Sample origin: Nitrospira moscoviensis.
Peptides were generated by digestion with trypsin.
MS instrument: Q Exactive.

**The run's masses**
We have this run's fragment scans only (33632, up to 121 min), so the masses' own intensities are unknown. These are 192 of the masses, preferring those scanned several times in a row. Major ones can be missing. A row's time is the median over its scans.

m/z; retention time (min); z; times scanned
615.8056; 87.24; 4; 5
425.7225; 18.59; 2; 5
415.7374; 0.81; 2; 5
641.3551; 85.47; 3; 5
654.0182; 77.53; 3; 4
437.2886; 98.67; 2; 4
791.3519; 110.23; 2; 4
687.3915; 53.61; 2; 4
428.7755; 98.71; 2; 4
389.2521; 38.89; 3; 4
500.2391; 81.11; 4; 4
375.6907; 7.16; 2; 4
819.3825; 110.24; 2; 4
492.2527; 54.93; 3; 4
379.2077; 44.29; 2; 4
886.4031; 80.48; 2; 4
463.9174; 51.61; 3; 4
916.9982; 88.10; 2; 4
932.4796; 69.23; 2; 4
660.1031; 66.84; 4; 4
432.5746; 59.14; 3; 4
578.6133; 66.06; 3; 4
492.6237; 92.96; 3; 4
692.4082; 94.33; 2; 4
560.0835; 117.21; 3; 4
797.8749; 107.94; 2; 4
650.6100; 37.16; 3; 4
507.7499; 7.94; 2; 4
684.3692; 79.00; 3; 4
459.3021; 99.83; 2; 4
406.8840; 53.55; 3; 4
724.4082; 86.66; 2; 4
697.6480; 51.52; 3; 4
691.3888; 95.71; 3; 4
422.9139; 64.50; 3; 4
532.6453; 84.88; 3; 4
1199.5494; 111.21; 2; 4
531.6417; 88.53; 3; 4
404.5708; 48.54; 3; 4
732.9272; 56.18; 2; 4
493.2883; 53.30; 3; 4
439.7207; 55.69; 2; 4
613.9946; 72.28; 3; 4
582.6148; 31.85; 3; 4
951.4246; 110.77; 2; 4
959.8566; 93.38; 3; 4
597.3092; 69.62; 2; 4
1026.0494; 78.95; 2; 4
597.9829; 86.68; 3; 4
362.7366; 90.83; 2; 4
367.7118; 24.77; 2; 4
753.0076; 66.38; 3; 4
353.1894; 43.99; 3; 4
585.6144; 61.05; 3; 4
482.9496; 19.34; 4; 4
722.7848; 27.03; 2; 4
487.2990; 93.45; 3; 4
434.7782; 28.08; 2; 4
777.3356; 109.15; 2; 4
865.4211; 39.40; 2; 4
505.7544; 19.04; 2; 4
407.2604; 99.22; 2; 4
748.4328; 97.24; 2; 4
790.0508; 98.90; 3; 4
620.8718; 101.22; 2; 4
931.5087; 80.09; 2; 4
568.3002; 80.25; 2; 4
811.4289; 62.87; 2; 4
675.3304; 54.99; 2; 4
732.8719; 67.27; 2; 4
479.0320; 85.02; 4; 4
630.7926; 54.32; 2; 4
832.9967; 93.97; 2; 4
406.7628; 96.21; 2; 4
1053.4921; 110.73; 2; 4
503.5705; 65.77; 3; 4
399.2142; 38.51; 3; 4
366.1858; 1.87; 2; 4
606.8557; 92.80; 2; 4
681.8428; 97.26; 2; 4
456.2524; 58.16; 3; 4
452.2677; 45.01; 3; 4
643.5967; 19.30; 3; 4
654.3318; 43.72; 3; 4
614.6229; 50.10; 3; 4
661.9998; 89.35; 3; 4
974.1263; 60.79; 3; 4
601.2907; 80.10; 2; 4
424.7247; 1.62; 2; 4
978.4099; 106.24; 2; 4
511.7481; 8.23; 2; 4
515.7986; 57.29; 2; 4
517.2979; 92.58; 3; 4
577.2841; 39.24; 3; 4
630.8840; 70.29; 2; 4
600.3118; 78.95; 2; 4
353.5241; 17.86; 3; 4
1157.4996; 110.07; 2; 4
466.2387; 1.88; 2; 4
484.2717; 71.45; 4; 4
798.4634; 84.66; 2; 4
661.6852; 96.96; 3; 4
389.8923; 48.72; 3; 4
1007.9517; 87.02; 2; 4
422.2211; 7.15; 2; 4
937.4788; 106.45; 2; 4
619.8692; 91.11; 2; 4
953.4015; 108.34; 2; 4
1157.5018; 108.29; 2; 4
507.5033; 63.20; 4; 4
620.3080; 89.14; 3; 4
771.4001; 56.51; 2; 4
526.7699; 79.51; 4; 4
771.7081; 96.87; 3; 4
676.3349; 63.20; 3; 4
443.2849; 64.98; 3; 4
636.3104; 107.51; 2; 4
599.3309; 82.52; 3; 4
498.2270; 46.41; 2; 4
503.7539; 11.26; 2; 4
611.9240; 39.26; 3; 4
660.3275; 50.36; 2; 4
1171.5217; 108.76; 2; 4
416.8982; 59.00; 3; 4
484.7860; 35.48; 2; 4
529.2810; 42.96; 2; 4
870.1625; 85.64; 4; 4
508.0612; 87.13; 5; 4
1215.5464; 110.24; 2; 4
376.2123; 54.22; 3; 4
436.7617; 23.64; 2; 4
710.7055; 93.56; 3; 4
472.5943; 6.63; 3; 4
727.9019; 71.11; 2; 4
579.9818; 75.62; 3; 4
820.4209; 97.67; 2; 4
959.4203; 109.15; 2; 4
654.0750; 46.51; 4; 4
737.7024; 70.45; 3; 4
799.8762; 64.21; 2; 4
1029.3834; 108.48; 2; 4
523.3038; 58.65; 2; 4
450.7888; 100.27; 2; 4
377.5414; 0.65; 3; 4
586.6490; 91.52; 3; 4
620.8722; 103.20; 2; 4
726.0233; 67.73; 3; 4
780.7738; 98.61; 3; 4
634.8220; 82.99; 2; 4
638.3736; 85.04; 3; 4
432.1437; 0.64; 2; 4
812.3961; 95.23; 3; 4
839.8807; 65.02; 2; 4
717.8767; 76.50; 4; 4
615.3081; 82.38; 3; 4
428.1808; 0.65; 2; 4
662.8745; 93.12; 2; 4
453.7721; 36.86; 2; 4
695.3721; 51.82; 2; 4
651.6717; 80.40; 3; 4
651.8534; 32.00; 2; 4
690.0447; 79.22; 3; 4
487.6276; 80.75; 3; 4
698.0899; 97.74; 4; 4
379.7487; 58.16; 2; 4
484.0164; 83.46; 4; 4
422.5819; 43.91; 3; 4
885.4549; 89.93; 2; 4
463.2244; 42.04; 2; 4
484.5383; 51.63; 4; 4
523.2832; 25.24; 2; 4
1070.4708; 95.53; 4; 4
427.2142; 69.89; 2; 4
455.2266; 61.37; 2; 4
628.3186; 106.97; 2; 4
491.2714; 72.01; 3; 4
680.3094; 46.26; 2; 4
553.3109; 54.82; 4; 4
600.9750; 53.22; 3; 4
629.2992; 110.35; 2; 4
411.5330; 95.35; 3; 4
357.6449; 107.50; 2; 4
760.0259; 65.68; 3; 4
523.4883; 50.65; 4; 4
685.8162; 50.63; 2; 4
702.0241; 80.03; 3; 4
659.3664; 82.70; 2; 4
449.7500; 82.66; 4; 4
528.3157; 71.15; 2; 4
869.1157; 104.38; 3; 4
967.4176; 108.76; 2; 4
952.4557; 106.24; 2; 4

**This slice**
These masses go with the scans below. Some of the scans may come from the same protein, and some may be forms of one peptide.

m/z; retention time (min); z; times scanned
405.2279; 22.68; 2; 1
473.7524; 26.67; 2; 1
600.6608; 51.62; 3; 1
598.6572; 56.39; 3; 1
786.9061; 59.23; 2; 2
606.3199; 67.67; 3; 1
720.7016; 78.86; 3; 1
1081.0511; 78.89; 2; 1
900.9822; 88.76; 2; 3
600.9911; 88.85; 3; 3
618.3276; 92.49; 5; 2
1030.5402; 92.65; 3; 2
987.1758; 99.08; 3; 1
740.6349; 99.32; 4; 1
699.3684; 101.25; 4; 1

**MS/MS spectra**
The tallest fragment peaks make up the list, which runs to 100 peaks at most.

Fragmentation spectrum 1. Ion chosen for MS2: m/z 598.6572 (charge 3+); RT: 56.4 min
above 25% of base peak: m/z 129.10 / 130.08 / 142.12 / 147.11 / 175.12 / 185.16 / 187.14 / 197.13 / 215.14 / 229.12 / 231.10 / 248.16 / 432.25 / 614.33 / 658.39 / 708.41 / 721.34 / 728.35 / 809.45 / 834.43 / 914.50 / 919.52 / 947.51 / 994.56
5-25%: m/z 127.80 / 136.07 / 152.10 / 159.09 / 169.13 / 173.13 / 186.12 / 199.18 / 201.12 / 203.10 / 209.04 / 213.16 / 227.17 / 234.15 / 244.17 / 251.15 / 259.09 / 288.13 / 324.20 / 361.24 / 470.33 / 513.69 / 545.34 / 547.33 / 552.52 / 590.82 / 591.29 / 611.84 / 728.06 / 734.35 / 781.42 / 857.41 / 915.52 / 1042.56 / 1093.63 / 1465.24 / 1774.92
Explained peaks: 136.07: Y immonium | 175.12: y1+ | 187.14: a2+ | 197.13: b2-H2O+ | 215.14: b2+ | 432.25: y4+ | 545.34: y5+ | 547.33: y10++ | 611.84: y11++ | 708.41: y6+ | 781.42: y14-H2O++ | 809.45: y7+ | 919.52: y8-H2O+ | 994.56: y9+ | 1093.63: y10+
Call: LTEEVEVGKTYLGTVR (99%)

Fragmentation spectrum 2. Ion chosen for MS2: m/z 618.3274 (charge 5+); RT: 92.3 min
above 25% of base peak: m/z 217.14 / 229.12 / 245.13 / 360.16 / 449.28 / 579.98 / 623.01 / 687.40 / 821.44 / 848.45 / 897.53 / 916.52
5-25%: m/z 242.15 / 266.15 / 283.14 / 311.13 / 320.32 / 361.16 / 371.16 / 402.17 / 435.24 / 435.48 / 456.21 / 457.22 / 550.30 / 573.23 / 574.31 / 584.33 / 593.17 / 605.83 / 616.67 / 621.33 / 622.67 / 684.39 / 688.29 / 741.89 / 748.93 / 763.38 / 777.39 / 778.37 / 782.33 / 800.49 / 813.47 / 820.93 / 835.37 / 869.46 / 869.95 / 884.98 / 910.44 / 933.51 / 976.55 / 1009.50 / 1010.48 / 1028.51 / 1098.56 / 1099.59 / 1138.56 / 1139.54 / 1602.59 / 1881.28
Explained peaks: 579.98: y16+++ | 684.39: y12++ | 741.89: y13++ | 763.38: b7+ | 820.93: y15++ | 821.44: y15++ iso1 | 848.45: y7+ | 869.46: y16++ | 910.44: b8+ | 1009.50: b9+ | 1138.56: b10+
Call: KIMDFGAFVEVLPGTDGLVHISQLAHHR (90%)

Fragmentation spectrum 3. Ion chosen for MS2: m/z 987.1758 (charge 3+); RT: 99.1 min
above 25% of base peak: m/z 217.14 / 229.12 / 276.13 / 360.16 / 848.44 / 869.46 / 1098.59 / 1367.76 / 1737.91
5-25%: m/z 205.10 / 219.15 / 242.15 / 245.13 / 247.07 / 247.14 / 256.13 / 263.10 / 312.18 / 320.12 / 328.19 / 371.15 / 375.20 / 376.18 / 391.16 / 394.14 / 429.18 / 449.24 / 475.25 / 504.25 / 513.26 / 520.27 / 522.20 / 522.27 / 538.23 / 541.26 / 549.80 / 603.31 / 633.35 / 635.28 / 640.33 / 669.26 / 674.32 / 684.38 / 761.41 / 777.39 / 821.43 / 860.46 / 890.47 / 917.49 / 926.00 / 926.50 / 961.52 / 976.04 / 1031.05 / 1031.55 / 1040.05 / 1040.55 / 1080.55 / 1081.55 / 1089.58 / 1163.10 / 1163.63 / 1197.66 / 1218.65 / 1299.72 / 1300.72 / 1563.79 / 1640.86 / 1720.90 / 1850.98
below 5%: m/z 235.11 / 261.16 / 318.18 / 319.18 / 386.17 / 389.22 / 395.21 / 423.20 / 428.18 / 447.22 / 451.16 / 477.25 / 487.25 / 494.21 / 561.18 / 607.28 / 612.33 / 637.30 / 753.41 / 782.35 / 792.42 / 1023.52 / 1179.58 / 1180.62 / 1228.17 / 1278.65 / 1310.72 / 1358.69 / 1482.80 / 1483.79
Relative to scan 2, the neutral mass is about 128.10 Da lighter. Shared peaks include scan 2's y7+, y12++ and y16++. Shifted by that mass: that scan's b7+ to 635.28 (b6+ here), b8+ to 782.35 (b7+ here).
Explained peaks: 205.10: int FG | 217.14: a2+ | 219.15: int FV-CO | 229.12: int VE | 235.11: int DF-CO | 242.15: int QL | 245.13: b2+ | 247.07: int MD | 247.14: int FV | 256.13: int PGT | 263.10: int DF | 276.13: int FGA | 312.18: y2+ | 318.18: int AFV | 320.12: int DFG | 328.19: int VEV | 360.16: b3+ | 371.15: int PGTD | 375.20: int GAFV | 376.18: int FVE | 391.16: int DFGA | 394.14: int MDF | 423.20: int FGAF | 428.18: int PGTDG | 449.24: y3+ | 451.16: int MDFG | 475.25: int FVEV | 520.27: y4+ | 541.26: int PGTDGL | 549.80: y9++ | 633.35: y5+ | 635.28: b6+ | 684.38: y12++ | 761.41: y6+ | 782.35: b7+ | 792.42: y14++ | 848.44: y7+ | 860.46: y16-H2O++ | 869.46: y16++ | 917.49: y17-NH3++ | 926.00: y17++ | 926.50: y17++ iso1 | 961.52: y8+ | 1031.05: y19-H2O++ | 1031.55: y19-NH3++ | 1040.05: y19++ | 1040.55: y19++ iso1 | 1081.55: y9-NH3+ | 1089.58: y20++ | 1098.59: y9+ | 1180.62: y10-NH3+ | 1197.66: y10+ | 1218.65: y23-NH3++ | 1367.76: y12+ | 1482.80: y13+ | 1483.79: y13+ iso1 | 1640.86: y15+ | 1737.91: y16+ | 1850.98: y17+
Call: IMDFGAFVEVLPGTDGLVHISQLAHHR (99%)

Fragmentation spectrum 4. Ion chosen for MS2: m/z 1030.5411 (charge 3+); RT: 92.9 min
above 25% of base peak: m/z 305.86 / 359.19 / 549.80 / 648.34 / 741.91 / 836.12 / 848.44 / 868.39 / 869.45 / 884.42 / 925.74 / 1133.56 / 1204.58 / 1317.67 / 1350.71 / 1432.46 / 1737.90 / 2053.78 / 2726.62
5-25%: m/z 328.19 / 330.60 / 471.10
Explained peaks: 328.19: int VEV | 549.80: y9++ | 848.44: y7+ | 869.45: y16++ | 1350.71: b12+ | 1737.90: y16+
Call: KIMDFGAFVEVLPGTDGLVHISQLAHHR isolated at M+2 (60%)

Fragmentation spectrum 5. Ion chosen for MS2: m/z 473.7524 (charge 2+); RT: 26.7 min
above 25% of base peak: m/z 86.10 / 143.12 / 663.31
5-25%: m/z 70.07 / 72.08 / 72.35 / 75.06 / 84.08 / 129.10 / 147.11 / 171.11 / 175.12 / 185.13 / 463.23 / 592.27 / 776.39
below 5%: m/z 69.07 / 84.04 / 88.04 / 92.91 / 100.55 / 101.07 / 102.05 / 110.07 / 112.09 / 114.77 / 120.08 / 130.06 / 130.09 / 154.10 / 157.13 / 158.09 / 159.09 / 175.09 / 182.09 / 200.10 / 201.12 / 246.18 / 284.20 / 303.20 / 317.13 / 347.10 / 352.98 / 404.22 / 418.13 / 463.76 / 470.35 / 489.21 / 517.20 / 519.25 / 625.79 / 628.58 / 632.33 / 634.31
Explained peaks: 72.08: V immonium | 84.04: E-H2O immonium | 84.08: K-NH3 immonium | 86.10: L/I immonium | 102.05: E immonium | 129.10: y1-H2O+ | 130.09: y1-NH3+ | 143.12: a2+ | 147.11: y1+ | 157.13: int IA-CO | 171.11: b2+ | 185.13: int IA | 246.18: y2+ | 284.20: b3+ | 303.20: y3+ | 317.13: int C(cam)GV | 347.10: int EC(cam)G | 418.13: int AEC(cam)G | 463.23: y4+ | 592.27: y5+ | 663.31: y6+ | 776.39: y7+
Call: GIIAEC(cam)GVK (99%)

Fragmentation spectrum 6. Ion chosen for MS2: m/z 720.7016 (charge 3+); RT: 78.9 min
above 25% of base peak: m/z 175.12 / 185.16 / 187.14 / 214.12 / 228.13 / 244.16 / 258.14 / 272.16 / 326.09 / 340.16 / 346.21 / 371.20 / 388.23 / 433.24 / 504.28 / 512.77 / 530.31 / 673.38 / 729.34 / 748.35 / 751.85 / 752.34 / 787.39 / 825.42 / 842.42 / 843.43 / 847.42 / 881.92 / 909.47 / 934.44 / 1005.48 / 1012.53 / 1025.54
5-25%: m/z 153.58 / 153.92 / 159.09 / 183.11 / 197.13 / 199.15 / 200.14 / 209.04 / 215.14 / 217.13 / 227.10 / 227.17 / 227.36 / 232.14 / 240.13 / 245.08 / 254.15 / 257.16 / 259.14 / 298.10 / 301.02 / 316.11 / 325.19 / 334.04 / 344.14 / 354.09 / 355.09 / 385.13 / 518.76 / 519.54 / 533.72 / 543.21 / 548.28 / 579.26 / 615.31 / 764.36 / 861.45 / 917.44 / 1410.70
Explained peaks: 200.14: a2+ | 228.13: b2+ | 254.15: int TGI-H2O | 257.16: y2-H2O+ | 258.14: y2-NH3+ | 272.16: int TGI | 298.10: int DEA-H2O | 316.11: int DEA | 344.14: int VED | 346.21: y3+ | 433.24: y4+ | 504.28: y5+ | 615.31: y6-H2O+ | 729.34: b7+ | 748.35: y7+ | 842.42: b8+ | 847.42: y8+ | 917.44: y9-NH3+ | 934.44: y9+ | 1005.48: y10+
Call: INVEDTGIVTIASVDEASAQK (99%)

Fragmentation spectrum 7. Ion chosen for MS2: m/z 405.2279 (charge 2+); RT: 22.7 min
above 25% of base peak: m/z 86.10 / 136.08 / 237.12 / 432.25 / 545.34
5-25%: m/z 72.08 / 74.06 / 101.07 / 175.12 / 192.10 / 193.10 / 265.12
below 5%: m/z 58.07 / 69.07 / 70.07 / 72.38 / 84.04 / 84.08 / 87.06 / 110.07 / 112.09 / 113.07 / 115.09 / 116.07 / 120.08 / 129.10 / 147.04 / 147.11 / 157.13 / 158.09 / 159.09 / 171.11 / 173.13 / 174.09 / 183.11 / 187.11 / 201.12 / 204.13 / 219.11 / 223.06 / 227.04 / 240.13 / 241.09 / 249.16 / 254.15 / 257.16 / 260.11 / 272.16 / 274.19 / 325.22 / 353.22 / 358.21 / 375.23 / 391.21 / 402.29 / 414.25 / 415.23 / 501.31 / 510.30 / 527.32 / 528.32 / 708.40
Against scan 1, the neutral mass is about 984.51 Da lighter. The peaks in common include scan 1's y1+, y4+, y5+ and y6+.
Explained peaks: 72.08: V immonium | 74.06: a1+ | 86.10: L/I immonium | 112.09: R-NH3 immonium | 136.08: Y immonium | 158.09: y1-NH3+ | 171.11: int LG | 173.13: int TV-CO | 175.12: y1+ | 183.11: int TV-H2O | 201.12: int TV | 237.12: a2+ | 254.15: int LGT-H2O | 257.16: y2-NH3+ | 265.12: b2+ | 272.16: int LGT | 274.19: y2+ | 358.21: y3-NH3+ | 375.23: y3+ | 414.25: y4-H2O+ | 415.23: y4-NH3+ | 432.25: y4+ | 527.32: y5-H2O+ | 528.32: y5-NH3+ | 545.34: y5+ | 708.40: y6+
Call: TYLGTVR (99%)

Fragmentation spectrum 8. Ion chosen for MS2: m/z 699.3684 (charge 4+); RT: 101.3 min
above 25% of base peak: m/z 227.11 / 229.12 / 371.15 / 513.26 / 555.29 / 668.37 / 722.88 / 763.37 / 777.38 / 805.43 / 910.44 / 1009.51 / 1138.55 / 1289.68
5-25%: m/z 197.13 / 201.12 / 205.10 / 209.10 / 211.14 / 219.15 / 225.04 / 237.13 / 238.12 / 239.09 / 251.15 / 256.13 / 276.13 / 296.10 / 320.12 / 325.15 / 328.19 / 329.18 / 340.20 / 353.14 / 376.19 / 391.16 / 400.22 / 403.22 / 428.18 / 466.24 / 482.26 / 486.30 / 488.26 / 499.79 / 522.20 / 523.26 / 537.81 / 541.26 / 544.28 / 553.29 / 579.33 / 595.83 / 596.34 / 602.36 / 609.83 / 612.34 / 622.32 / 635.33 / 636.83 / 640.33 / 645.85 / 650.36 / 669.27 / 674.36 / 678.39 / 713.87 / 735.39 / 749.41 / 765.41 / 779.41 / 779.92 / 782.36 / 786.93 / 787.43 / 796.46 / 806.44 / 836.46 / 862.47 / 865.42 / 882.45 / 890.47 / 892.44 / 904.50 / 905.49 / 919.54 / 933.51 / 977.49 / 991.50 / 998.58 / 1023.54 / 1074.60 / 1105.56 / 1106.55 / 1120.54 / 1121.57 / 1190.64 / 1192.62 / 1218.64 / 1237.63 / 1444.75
Relative to scan 2, this peptide measures about 293.16 Da lighter. Shared peaks include scan 2's b7+, b8+, b9+ and b10+. Moved by the same mass, divided by the ion's charge: scan 2's y7+ to 555.29 (y5+ here), y12++ to 537.81 (y10++ here), y15++ to 674.36 (y13++ here), y16++ to 722.88 (y14++ here), y16+++ to 482.26 (y14+++ here).
Explained peaks: 201.12: int IS | 205.10: int FG | 209.10: y2-H2O+ | 211.14: int LP | 227.11: y2+ | 229.12: int VE | 237.13: int VH | 238.12: int PGT-H2O | 251.15: int HI | 256.13: int PGT | 276.13: int FGA | 320.12: int DFG | 328.19: int VEV | 329.18: int ISQ | 340.20: y3+ | 371.15: int PGTD | 376.19: int FVE | 391.16: int DFGA | 400.22: int SQLA | 403.22: y7++ | 428.18: int PGTDG | 466.24: int HISQ | 482.26: y14+++ | 488.26: b4+ | 537.81: y10++ | 541.26: int PGTDGL | 555.29: y5+ | 635.33: b5+ | 636.83: y12-H2O++ | 645.85: y12++ | 650.36: y6-H2O+ | 668.37: y6+ | 674.36: y13++ | 713.87: y14-H2O++ | 722.88: y14++ | 763.37: b7+ | 779.41: y15++ | 787.43: y7-H2O+ | 805.43: y7+ | 882.45: a8+ | 892.44: b8-H2O+ | 904.50: y8+ | 910.44: b8+ | 991.50: b9-H2O+ | 1009.51: b9+ | 1074.60: y10+ | 1120.54: b10-H2O+ | 1138.55: b10+ | 1237.63: b11+ | 1444.75: y14+
Call: KIMDFGAFVEVLPGTDGLVHISQLAH (99%)

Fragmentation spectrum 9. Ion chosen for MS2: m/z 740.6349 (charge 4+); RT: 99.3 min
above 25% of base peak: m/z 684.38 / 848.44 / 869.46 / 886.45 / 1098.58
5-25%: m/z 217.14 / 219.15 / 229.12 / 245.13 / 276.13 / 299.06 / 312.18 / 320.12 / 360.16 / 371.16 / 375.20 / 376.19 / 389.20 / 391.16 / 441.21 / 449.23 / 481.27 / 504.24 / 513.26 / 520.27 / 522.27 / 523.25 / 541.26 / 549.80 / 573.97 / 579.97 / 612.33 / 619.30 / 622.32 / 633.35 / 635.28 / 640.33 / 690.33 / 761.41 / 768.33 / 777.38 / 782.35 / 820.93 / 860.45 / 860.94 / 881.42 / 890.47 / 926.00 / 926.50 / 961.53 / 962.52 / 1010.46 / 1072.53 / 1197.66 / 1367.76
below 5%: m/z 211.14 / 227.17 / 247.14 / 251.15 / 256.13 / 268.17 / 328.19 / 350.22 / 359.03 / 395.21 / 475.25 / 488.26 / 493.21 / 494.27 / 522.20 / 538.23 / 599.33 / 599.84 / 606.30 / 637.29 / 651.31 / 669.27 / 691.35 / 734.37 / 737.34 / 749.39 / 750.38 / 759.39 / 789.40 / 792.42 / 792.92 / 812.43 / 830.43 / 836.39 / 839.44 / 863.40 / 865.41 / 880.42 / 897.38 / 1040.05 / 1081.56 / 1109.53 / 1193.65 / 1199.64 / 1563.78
Same neutral mass as scan 3, in a different charge state and at about the same time. Shared peaks include scan 3's y9++, y10+, y12+, y12++, y14++, y16++, y17++ and y19++.
Explained peaks: 211.14: int LP | 217.14: a2+ | 219.15: int FV-CO | 229.12: int VE | 245.13: b2+ | 247.14: int FV | 251.15: int HI | 256.13: int PGT | 268.17: int LPG | 276.13: int FGA | 312.18: y2+ | 320.12: int DFG | 328.19: int VEV | 350.22: int LVH | 360.16: b3+ | 371.16: int PGTD | 375.20: int GAFV | 376.19: int FVE | 391.16: int DFGA | 449.23: y3+ | 475.25: int FVEV | 481.27: y8++ | 520.27: y4+ | 541.26: int PGTDGL | 549.80: y9++ | 579.97: y16+++ | 599.33: y10++ | 633.35: y5+ | 635.28: b6+ | 684.38: y12++ | 761.41: y6+ | 782.35: b7+ | 792.42: y14++ | 792.92: y14++ iso1 | 820.93: y15++ | 830.43: y7-H2O+ | 848.44: y7+ | 860.45: y16-H2O++ | 860.94: y16-NH3++ | 869.46: y16++ | 881.42: b8+ | 926.00: y17++ | 926.50: y17++ iso1 | 961.53: y8+ | 1010.46: b9+ | 1040.05: y19++ | 1081.56: y9-NH3+ | 1098.58: y9+ | 1109.53: b10+ | 1197.66: y10+ | 1367.76: y12+
Call: IMDFGAFVEVLPGTDGLVHISQLAHHR (99%)

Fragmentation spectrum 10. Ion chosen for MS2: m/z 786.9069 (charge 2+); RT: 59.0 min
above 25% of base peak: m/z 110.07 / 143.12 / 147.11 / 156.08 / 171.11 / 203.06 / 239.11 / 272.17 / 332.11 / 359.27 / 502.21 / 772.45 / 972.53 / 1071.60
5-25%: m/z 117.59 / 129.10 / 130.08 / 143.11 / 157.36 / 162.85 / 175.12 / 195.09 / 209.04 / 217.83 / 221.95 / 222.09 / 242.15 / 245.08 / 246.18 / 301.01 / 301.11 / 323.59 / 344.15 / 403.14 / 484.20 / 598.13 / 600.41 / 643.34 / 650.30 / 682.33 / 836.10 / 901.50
Explained peaks: 129.10: y1-H2O+ | 130.08: y1-NH3+ | 143.12: a2+ | 147.11: y1+ | 171.11: b2+ | 203.06: int SD | 245.08: int DE | 246.18: y2+ | 301.11: int GDQ | 332.11: int SDE | 359.27: y3+ | 484.20: b5-H2O+ | 502.21: b5+ | 600.41: y5+ | 772.45: y7+ | 901.50: y8+ | 972.53: y9+ | 1071.60: y10+
Call: AVSDEVAEGDQILVK (99%)

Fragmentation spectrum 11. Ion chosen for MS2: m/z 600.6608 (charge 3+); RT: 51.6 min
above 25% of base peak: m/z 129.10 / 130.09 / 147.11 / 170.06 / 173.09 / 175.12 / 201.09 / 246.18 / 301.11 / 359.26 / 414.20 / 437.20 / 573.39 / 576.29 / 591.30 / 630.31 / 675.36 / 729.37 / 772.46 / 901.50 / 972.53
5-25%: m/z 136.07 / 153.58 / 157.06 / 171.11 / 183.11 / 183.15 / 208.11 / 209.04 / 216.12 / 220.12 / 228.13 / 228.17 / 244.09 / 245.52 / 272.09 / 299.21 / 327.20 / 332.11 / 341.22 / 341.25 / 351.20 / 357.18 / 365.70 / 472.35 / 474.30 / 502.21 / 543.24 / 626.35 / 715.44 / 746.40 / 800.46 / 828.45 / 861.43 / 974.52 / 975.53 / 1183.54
Against scan 10, the neutral mass is about 227.16 Da heavier. The peaks in common include scan 10's y1+, y2+, y3+, y7+, y8+ and y9+. Shifted by that mass: that scan's b5+ to 729.37 (b7+ here).
Explained peaks: 129.10: y1-H2O+ | 130.09: y1-NH3+ | 147.11: y1+ | 228.17: b2+ | 246.18: y2+ | 299.21: b3+ | 301.11: int GDQ | 332.11: int SDE | 341.25: y3-H2O+ | 357.18: int DQI | 359.26: y3+ | 414.20: int GDQI | 472.35: y4+ | 715.44: y6+ | 729.37: b7+ | 772.46: y7+ | 828.45: b8+ | 901.50: y8+ | 972.53: y9+ | 1183.54: b12-NH3+
Call: VKAVSDEVAEGDQILVK (99%)

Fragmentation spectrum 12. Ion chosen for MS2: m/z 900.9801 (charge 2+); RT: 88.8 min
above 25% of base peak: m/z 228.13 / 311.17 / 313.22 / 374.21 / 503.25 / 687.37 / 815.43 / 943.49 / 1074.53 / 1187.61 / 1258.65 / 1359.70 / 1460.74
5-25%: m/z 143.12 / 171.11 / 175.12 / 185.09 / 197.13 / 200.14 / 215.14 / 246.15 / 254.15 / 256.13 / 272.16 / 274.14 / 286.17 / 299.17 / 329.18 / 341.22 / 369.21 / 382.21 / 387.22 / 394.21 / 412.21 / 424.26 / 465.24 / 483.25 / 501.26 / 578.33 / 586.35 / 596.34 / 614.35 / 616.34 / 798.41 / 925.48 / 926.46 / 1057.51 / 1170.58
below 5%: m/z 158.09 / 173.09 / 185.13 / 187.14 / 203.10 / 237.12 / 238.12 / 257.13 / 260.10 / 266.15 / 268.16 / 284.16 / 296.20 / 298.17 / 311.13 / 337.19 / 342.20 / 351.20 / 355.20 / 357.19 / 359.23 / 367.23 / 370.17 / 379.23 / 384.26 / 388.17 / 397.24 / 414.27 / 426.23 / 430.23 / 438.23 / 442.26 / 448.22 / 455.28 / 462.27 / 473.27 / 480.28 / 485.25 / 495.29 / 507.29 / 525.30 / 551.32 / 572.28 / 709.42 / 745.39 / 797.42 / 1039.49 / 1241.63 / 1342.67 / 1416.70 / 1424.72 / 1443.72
Explained peaks: 143.12: a2+ | 158.09: y1-NH3+ | 171.11: b2+ | 173.09: int TA | 175.12: y1+ | 185.09: int TT-H2O | 185.13: int AL | 187.14: int IT-CO | 197.13: int IT-H2O | 200.14: a3+ | 203.10: int TT | 215.14: int IT | 228.13: b3+ | 246.15: y2+ | 254.15: int GIT-H2O | 256.13: int TTA-H2O | 260.10: int MQ | 268.16: int TAL-H2O | 272.16: int GIT | 274.14: int TTA | 286.17: int TAL | 313.22: a4+ | 329.18: int GGIT | 341.22: b4+ | 357.19: y3-NH3+ | 374.21: y3+ | 387.22: int ITTA | 414.27: a5+ | 442.26: b5+ | 485.25: y4-H2O+ | 503.25: y4+ | 525.30: b6-H2O+ | 586.35: a7+ | 596.34: b7-H2O+ | 614.35: b7+ | 616.34: y5+ | 687.37: y6+ | 709.42: b8-H2O+ | 797.42: y7-H2O+ | 798.41: y7-NH3+ | 815.43: y7+ | 925.48: y8-H2O+ | 926.46: y8-NH3+ | 943.49: y8+ | 1057.51: y9-NH3+ | 1074.53: y9+ | 1170.58: y10-NH3+ | 1187.61: y10+ | 1241.63: y11-NH3+ | 1258.65: y11+ | 1342.67: y12-NH3+ | 1359.70: y12+ | 1443.72: y13-NH3+ | 1460.74: y13+
Call: IGGITTALMQQALEQAR (99%)

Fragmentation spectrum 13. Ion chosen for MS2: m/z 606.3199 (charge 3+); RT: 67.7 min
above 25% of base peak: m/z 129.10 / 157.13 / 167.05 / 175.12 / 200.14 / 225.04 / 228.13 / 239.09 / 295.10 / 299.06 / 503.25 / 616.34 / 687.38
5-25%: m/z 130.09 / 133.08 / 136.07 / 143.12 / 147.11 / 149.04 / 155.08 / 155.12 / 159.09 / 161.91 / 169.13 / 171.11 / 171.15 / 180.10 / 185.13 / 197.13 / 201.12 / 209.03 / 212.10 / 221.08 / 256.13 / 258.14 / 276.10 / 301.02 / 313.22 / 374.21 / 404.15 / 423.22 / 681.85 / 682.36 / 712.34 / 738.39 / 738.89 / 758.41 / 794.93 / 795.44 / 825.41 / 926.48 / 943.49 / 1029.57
Against scan 12, this peptide measures about 15.99 Da heavier. Recurring here: scan 12's b2+, b3+, y1+, y3+, y4+, y5+, y6+ and y8+.
Explained peaks: 143.12: a2+ | 171.11: b2+ | 175.12: y1+ | 200.14: a3+ | 228.13: b3+ | 374.21: y3+ | 503.25: y4+ | 616.34: y5+ | 687.38: y6+ | 738.89: y13++ | 926.48: y8-NH3+ | 943.49: y8+
Call: IGGITTALM(ox)QQALEQAR (99%)

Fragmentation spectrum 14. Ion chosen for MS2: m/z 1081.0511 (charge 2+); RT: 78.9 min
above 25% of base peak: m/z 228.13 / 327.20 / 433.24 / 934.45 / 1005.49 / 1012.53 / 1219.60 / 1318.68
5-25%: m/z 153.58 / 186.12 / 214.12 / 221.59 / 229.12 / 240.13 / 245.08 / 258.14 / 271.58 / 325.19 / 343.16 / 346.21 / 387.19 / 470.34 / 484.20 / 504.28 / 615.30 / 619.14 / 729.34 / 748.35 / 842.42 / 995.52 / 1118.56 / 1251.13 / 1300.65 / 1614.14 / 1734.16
Explained peaks: 186.12: int NV-CO | 214.12: int NV | 228.13: b2+ | 229.12: int VE | 245.08: int ED | 258.14: y2-NH3+ | 327.20: b3+ | 343.16: int NVE | 346.21: y3+ | 387.19: int DTGI | 433.24: y4+ | 504.28: y5+ | 615.30: y6-H2O+ | 729.34: b7+ | 748.35: y7+ | 842.42: b8+ | 934.45: y9+ | 1005.49: y10+ | 1118.56: y11+ | 1219.60: y12+ | 1318.68: y13+
Call: INVEDTGIVTIASVDEASAQK isolated at M+1 (99%)

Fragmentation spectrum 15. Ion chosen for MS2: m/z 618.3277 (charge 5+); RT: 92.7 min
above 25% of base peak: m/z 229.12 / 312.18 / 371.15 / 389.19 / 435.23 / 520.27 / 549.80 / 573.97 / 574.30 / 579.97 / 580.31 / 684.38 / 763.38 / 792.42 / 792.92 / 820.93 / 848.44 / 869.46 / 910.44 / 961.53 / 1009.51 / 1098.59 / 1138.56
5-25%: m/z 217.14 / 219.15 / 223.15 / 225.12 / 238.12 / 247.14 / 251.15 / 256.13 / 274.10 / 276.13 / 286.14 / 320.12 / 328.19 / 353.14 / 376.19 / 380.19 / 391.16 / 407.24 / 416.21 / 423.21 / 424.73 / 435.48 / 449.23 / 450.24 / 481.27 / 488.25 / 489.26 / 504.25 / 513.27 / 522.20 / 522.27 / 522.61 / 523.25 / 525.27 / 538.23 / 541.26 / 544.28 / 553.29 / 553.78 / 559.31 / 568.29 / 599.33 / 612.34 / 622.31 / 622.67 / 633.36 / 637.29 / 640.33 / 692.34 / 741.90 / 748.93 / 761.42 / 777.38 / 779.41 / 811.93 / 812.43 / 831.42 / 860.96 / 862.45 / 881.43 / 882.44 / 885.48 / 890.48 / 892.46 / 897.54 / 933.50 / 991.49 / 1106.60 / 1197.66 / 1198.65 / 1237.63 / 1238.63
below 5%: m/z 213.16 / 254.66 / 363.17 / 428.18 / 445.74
The same precursor as scan 2 and at about the same time. Shared peaks include that scan's b9+, b10+, y7+, y12++, y13++, y15++, y16++ and y16+++.
Explained peaks: 213.16: int VL | 219.15: int FV-CO | 223.15: int HI-CO | 225.12: y3++ | 229.12: int VE | 238.12: int PGT-H2O | 247.14: int FV | 251.15: int HI | 256.13: int PGT | 274.10: int GTD | 276.13: int FGA | 286.14: int DGL | 312.18: y2+ | 320.12: int DFG | 328.19: int VEV | 371.15: int PGTD | 376.19: int FVE | 391.16: int DFGA | 407.24: int GLVH | 416.21: y7-NH3++ | 424.73: y7++ | 428.18: int PGTDG | 481.27: y8++ | 488.25: b4+ | 520.27: y4+ | 541.26: int PGTDGL | 549.80: y9++ | 579.97: y16+++ | 580.31: y16+++ iso1 | 599.33: y10++ | 633.36: y5+ | 684.38: y12++ | 692.34: b6+ | 741.90: y13++ | 761.42: y6+ | 763.38: b7+ | 792.42: y14++ | 792.92: y14++ iso1 | 811.93: y15-H2O++ | 812.43: y15-NH3++ | 820.93: y15++ | 831.42: y7-NH3+ | 848.44: y7+ | 869.46: y16++ | 910.44: b8+ | 961.53: y8+ | 991.49: b9-H2O+ | 1009.51: b9+ | 1098.59: y9+ | 1138.56: b10+ | 1197.66: y10+ | 1198.65: y22++ | 1237.63: b11+ | 1238.63: b11+ iso1
Call: KIMDFGAFVEVLPGTDGLVHISQLAHHR (99%)

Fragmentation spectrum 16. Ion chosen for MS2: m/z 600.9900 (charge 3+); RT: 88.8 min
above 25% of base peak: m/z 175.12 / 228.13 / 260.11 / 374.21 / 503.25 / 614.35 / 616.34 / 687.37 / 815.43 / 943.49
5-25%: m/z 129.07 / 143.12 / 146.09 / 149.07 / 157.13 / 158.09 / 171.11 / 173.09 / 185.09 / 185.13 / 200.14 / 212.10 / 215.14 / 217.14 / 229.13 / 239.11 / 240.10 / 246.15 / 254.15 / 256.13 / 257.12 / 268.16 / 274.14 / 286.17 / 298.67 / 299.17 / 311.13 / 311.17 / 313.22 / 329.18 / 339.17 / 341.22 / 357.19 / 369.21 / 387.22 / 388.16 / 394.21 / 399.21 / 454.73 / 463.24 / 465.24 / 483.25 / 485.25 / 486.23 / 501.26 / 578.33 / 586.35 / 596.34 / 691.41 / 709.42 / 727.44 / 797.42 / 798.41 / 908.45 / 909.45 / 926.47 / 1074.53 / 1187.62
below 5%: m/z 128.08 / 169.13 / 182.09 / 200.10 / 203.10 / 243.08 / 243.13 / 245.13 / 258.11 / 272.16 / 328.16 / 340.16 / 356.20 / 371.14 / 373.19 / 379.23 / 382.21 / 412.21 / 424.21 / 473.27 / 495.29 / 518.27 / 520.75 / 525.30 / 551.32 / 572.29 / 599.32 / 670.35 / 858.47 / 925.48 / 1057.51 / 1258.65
The same neutral mass as scan 12, at another charge and at about the same time. Shared peaks include scan 12's y4+, y5+, y6+, y7+, y8+, y9+, y10+ and y11+.
Explained peaks: 143.12: a2+ | 157.13: int AL-CO | 158.09: y1-NH3+ | 171.11: b2+ | 173.09: int TA | 175.12: y1+ | 185.09: int TT-H2O | 185.13: int AL | 200.10: int QA | 200.14: a3+ | 203.10: int TT | 215.14: int IT | 217.14: int LM-CO | 228.13: b3+ | 229.13: y2-NH3+ | 240.10: int EQ-H2O | 243.13: int LE | 245.13: int LM | 246.15: y2+ | 254.15: int GIT-H2O | 256.13: int TTA-H2O | 257.12: int QQ | 258.11: int EQ | 260.11: int MQ | 268.16: int TAL-H2O | 272.16: int GIT | 274.14: int TTA | 286.17: int TAL | 313.22: a4+ | 328.16: int QQA | 329.18: int GGIT | 341.22: b4+ | 356.20: y3-H2O+ | 357.19: y3-NH3+ | 373.19: int LMQ | 374.21: y3+ | 387.22: int ITTA | 388.16: int MQQ | 399.21: y7-H2O++ | 463.24: y8-H2O++ | 485.25: y4-H2O+ | 486.23: y4-NH3+ | 503.25: y4+ | 525.30: b6-H2O+ | 586.35: a7+ | 596.34: b7-H2O+ | 599.32: y5-NH3+ | 614.35: b7+ | 616.34: y5+ | 670.35: y6-NH3+ | 687.37: y6+ | 709.42: b8-H2O+ | 727.44: b8+ | 797.42: y7-H2O+ | 798.41: y7-NH3+ | 815.43: y7+ | 858.47: b9+ | 925.48: y8-H2O+ | 926.47: y8-NH3+ | 943.49: y8+ | 1057.51: y9-NH3+ | 1074.53: y9+ | 1187.62: y10+ | 1258.65: y11+
Call: IGGITTALMQQALEQAR (99%)

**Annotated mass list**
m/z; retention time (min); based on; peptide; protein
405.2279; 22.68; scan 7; TYLGTVR; pnp
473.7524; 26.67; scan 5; GIIAEC(cam)GVK; pnp
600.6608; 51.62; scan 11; VKAVSDEVAEGDQILVK; pnp
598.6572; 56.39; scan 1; LTEEVEVGKTYLGTVR; pnp
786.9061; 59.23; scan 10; AVSDEVAEGDQILVK; pnp
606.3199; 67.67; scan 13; IGGITTALM(ox)QQALEQAR; pnp
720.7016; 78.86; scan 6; INVEDTGIVTIASVDEASAQK; pnp
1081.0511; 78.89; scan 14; INVEDTGIVTIASVDEASAQK isolated at M+1; pnp
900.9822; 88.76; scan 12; IGGITTALMQQALEQAR; pnp
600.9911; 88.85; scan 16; IGGITTALMQQALEQAR; pnp
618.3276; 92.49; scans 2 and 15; KIMDFGAFVEVLPGTDGLVHISQLAHHR; pnp
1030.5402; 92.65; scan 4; KIMDFGAFVEVLPGTDGLVHISQLAHHR isolated at M+2 (uncertain); pnp, if the peptide is right
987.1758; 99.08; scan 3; IMDFGAFVEVLPGTDGLVHISQLAHHR; pnp
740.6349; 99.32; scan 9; IMDFGAFVEVLPGTDGLVHISQLAHHR; pnp
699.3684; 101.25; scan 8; KIMDFGAFVEVLPGTDGLVHISQLAH; pnp

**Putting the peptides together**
- Scans 1, 2, 3, 5, 6, 7, 8, 9, 10, 11, 12, 13, 14, 15 and 16: 10 peptides of Polyribonucleotide nucleotidyltransferase (pnp, A0A0K2GJQ2). These scans cover residues 509-525, 576-605 and 613-673 of its 705 residues. Scan 4 may belong here too.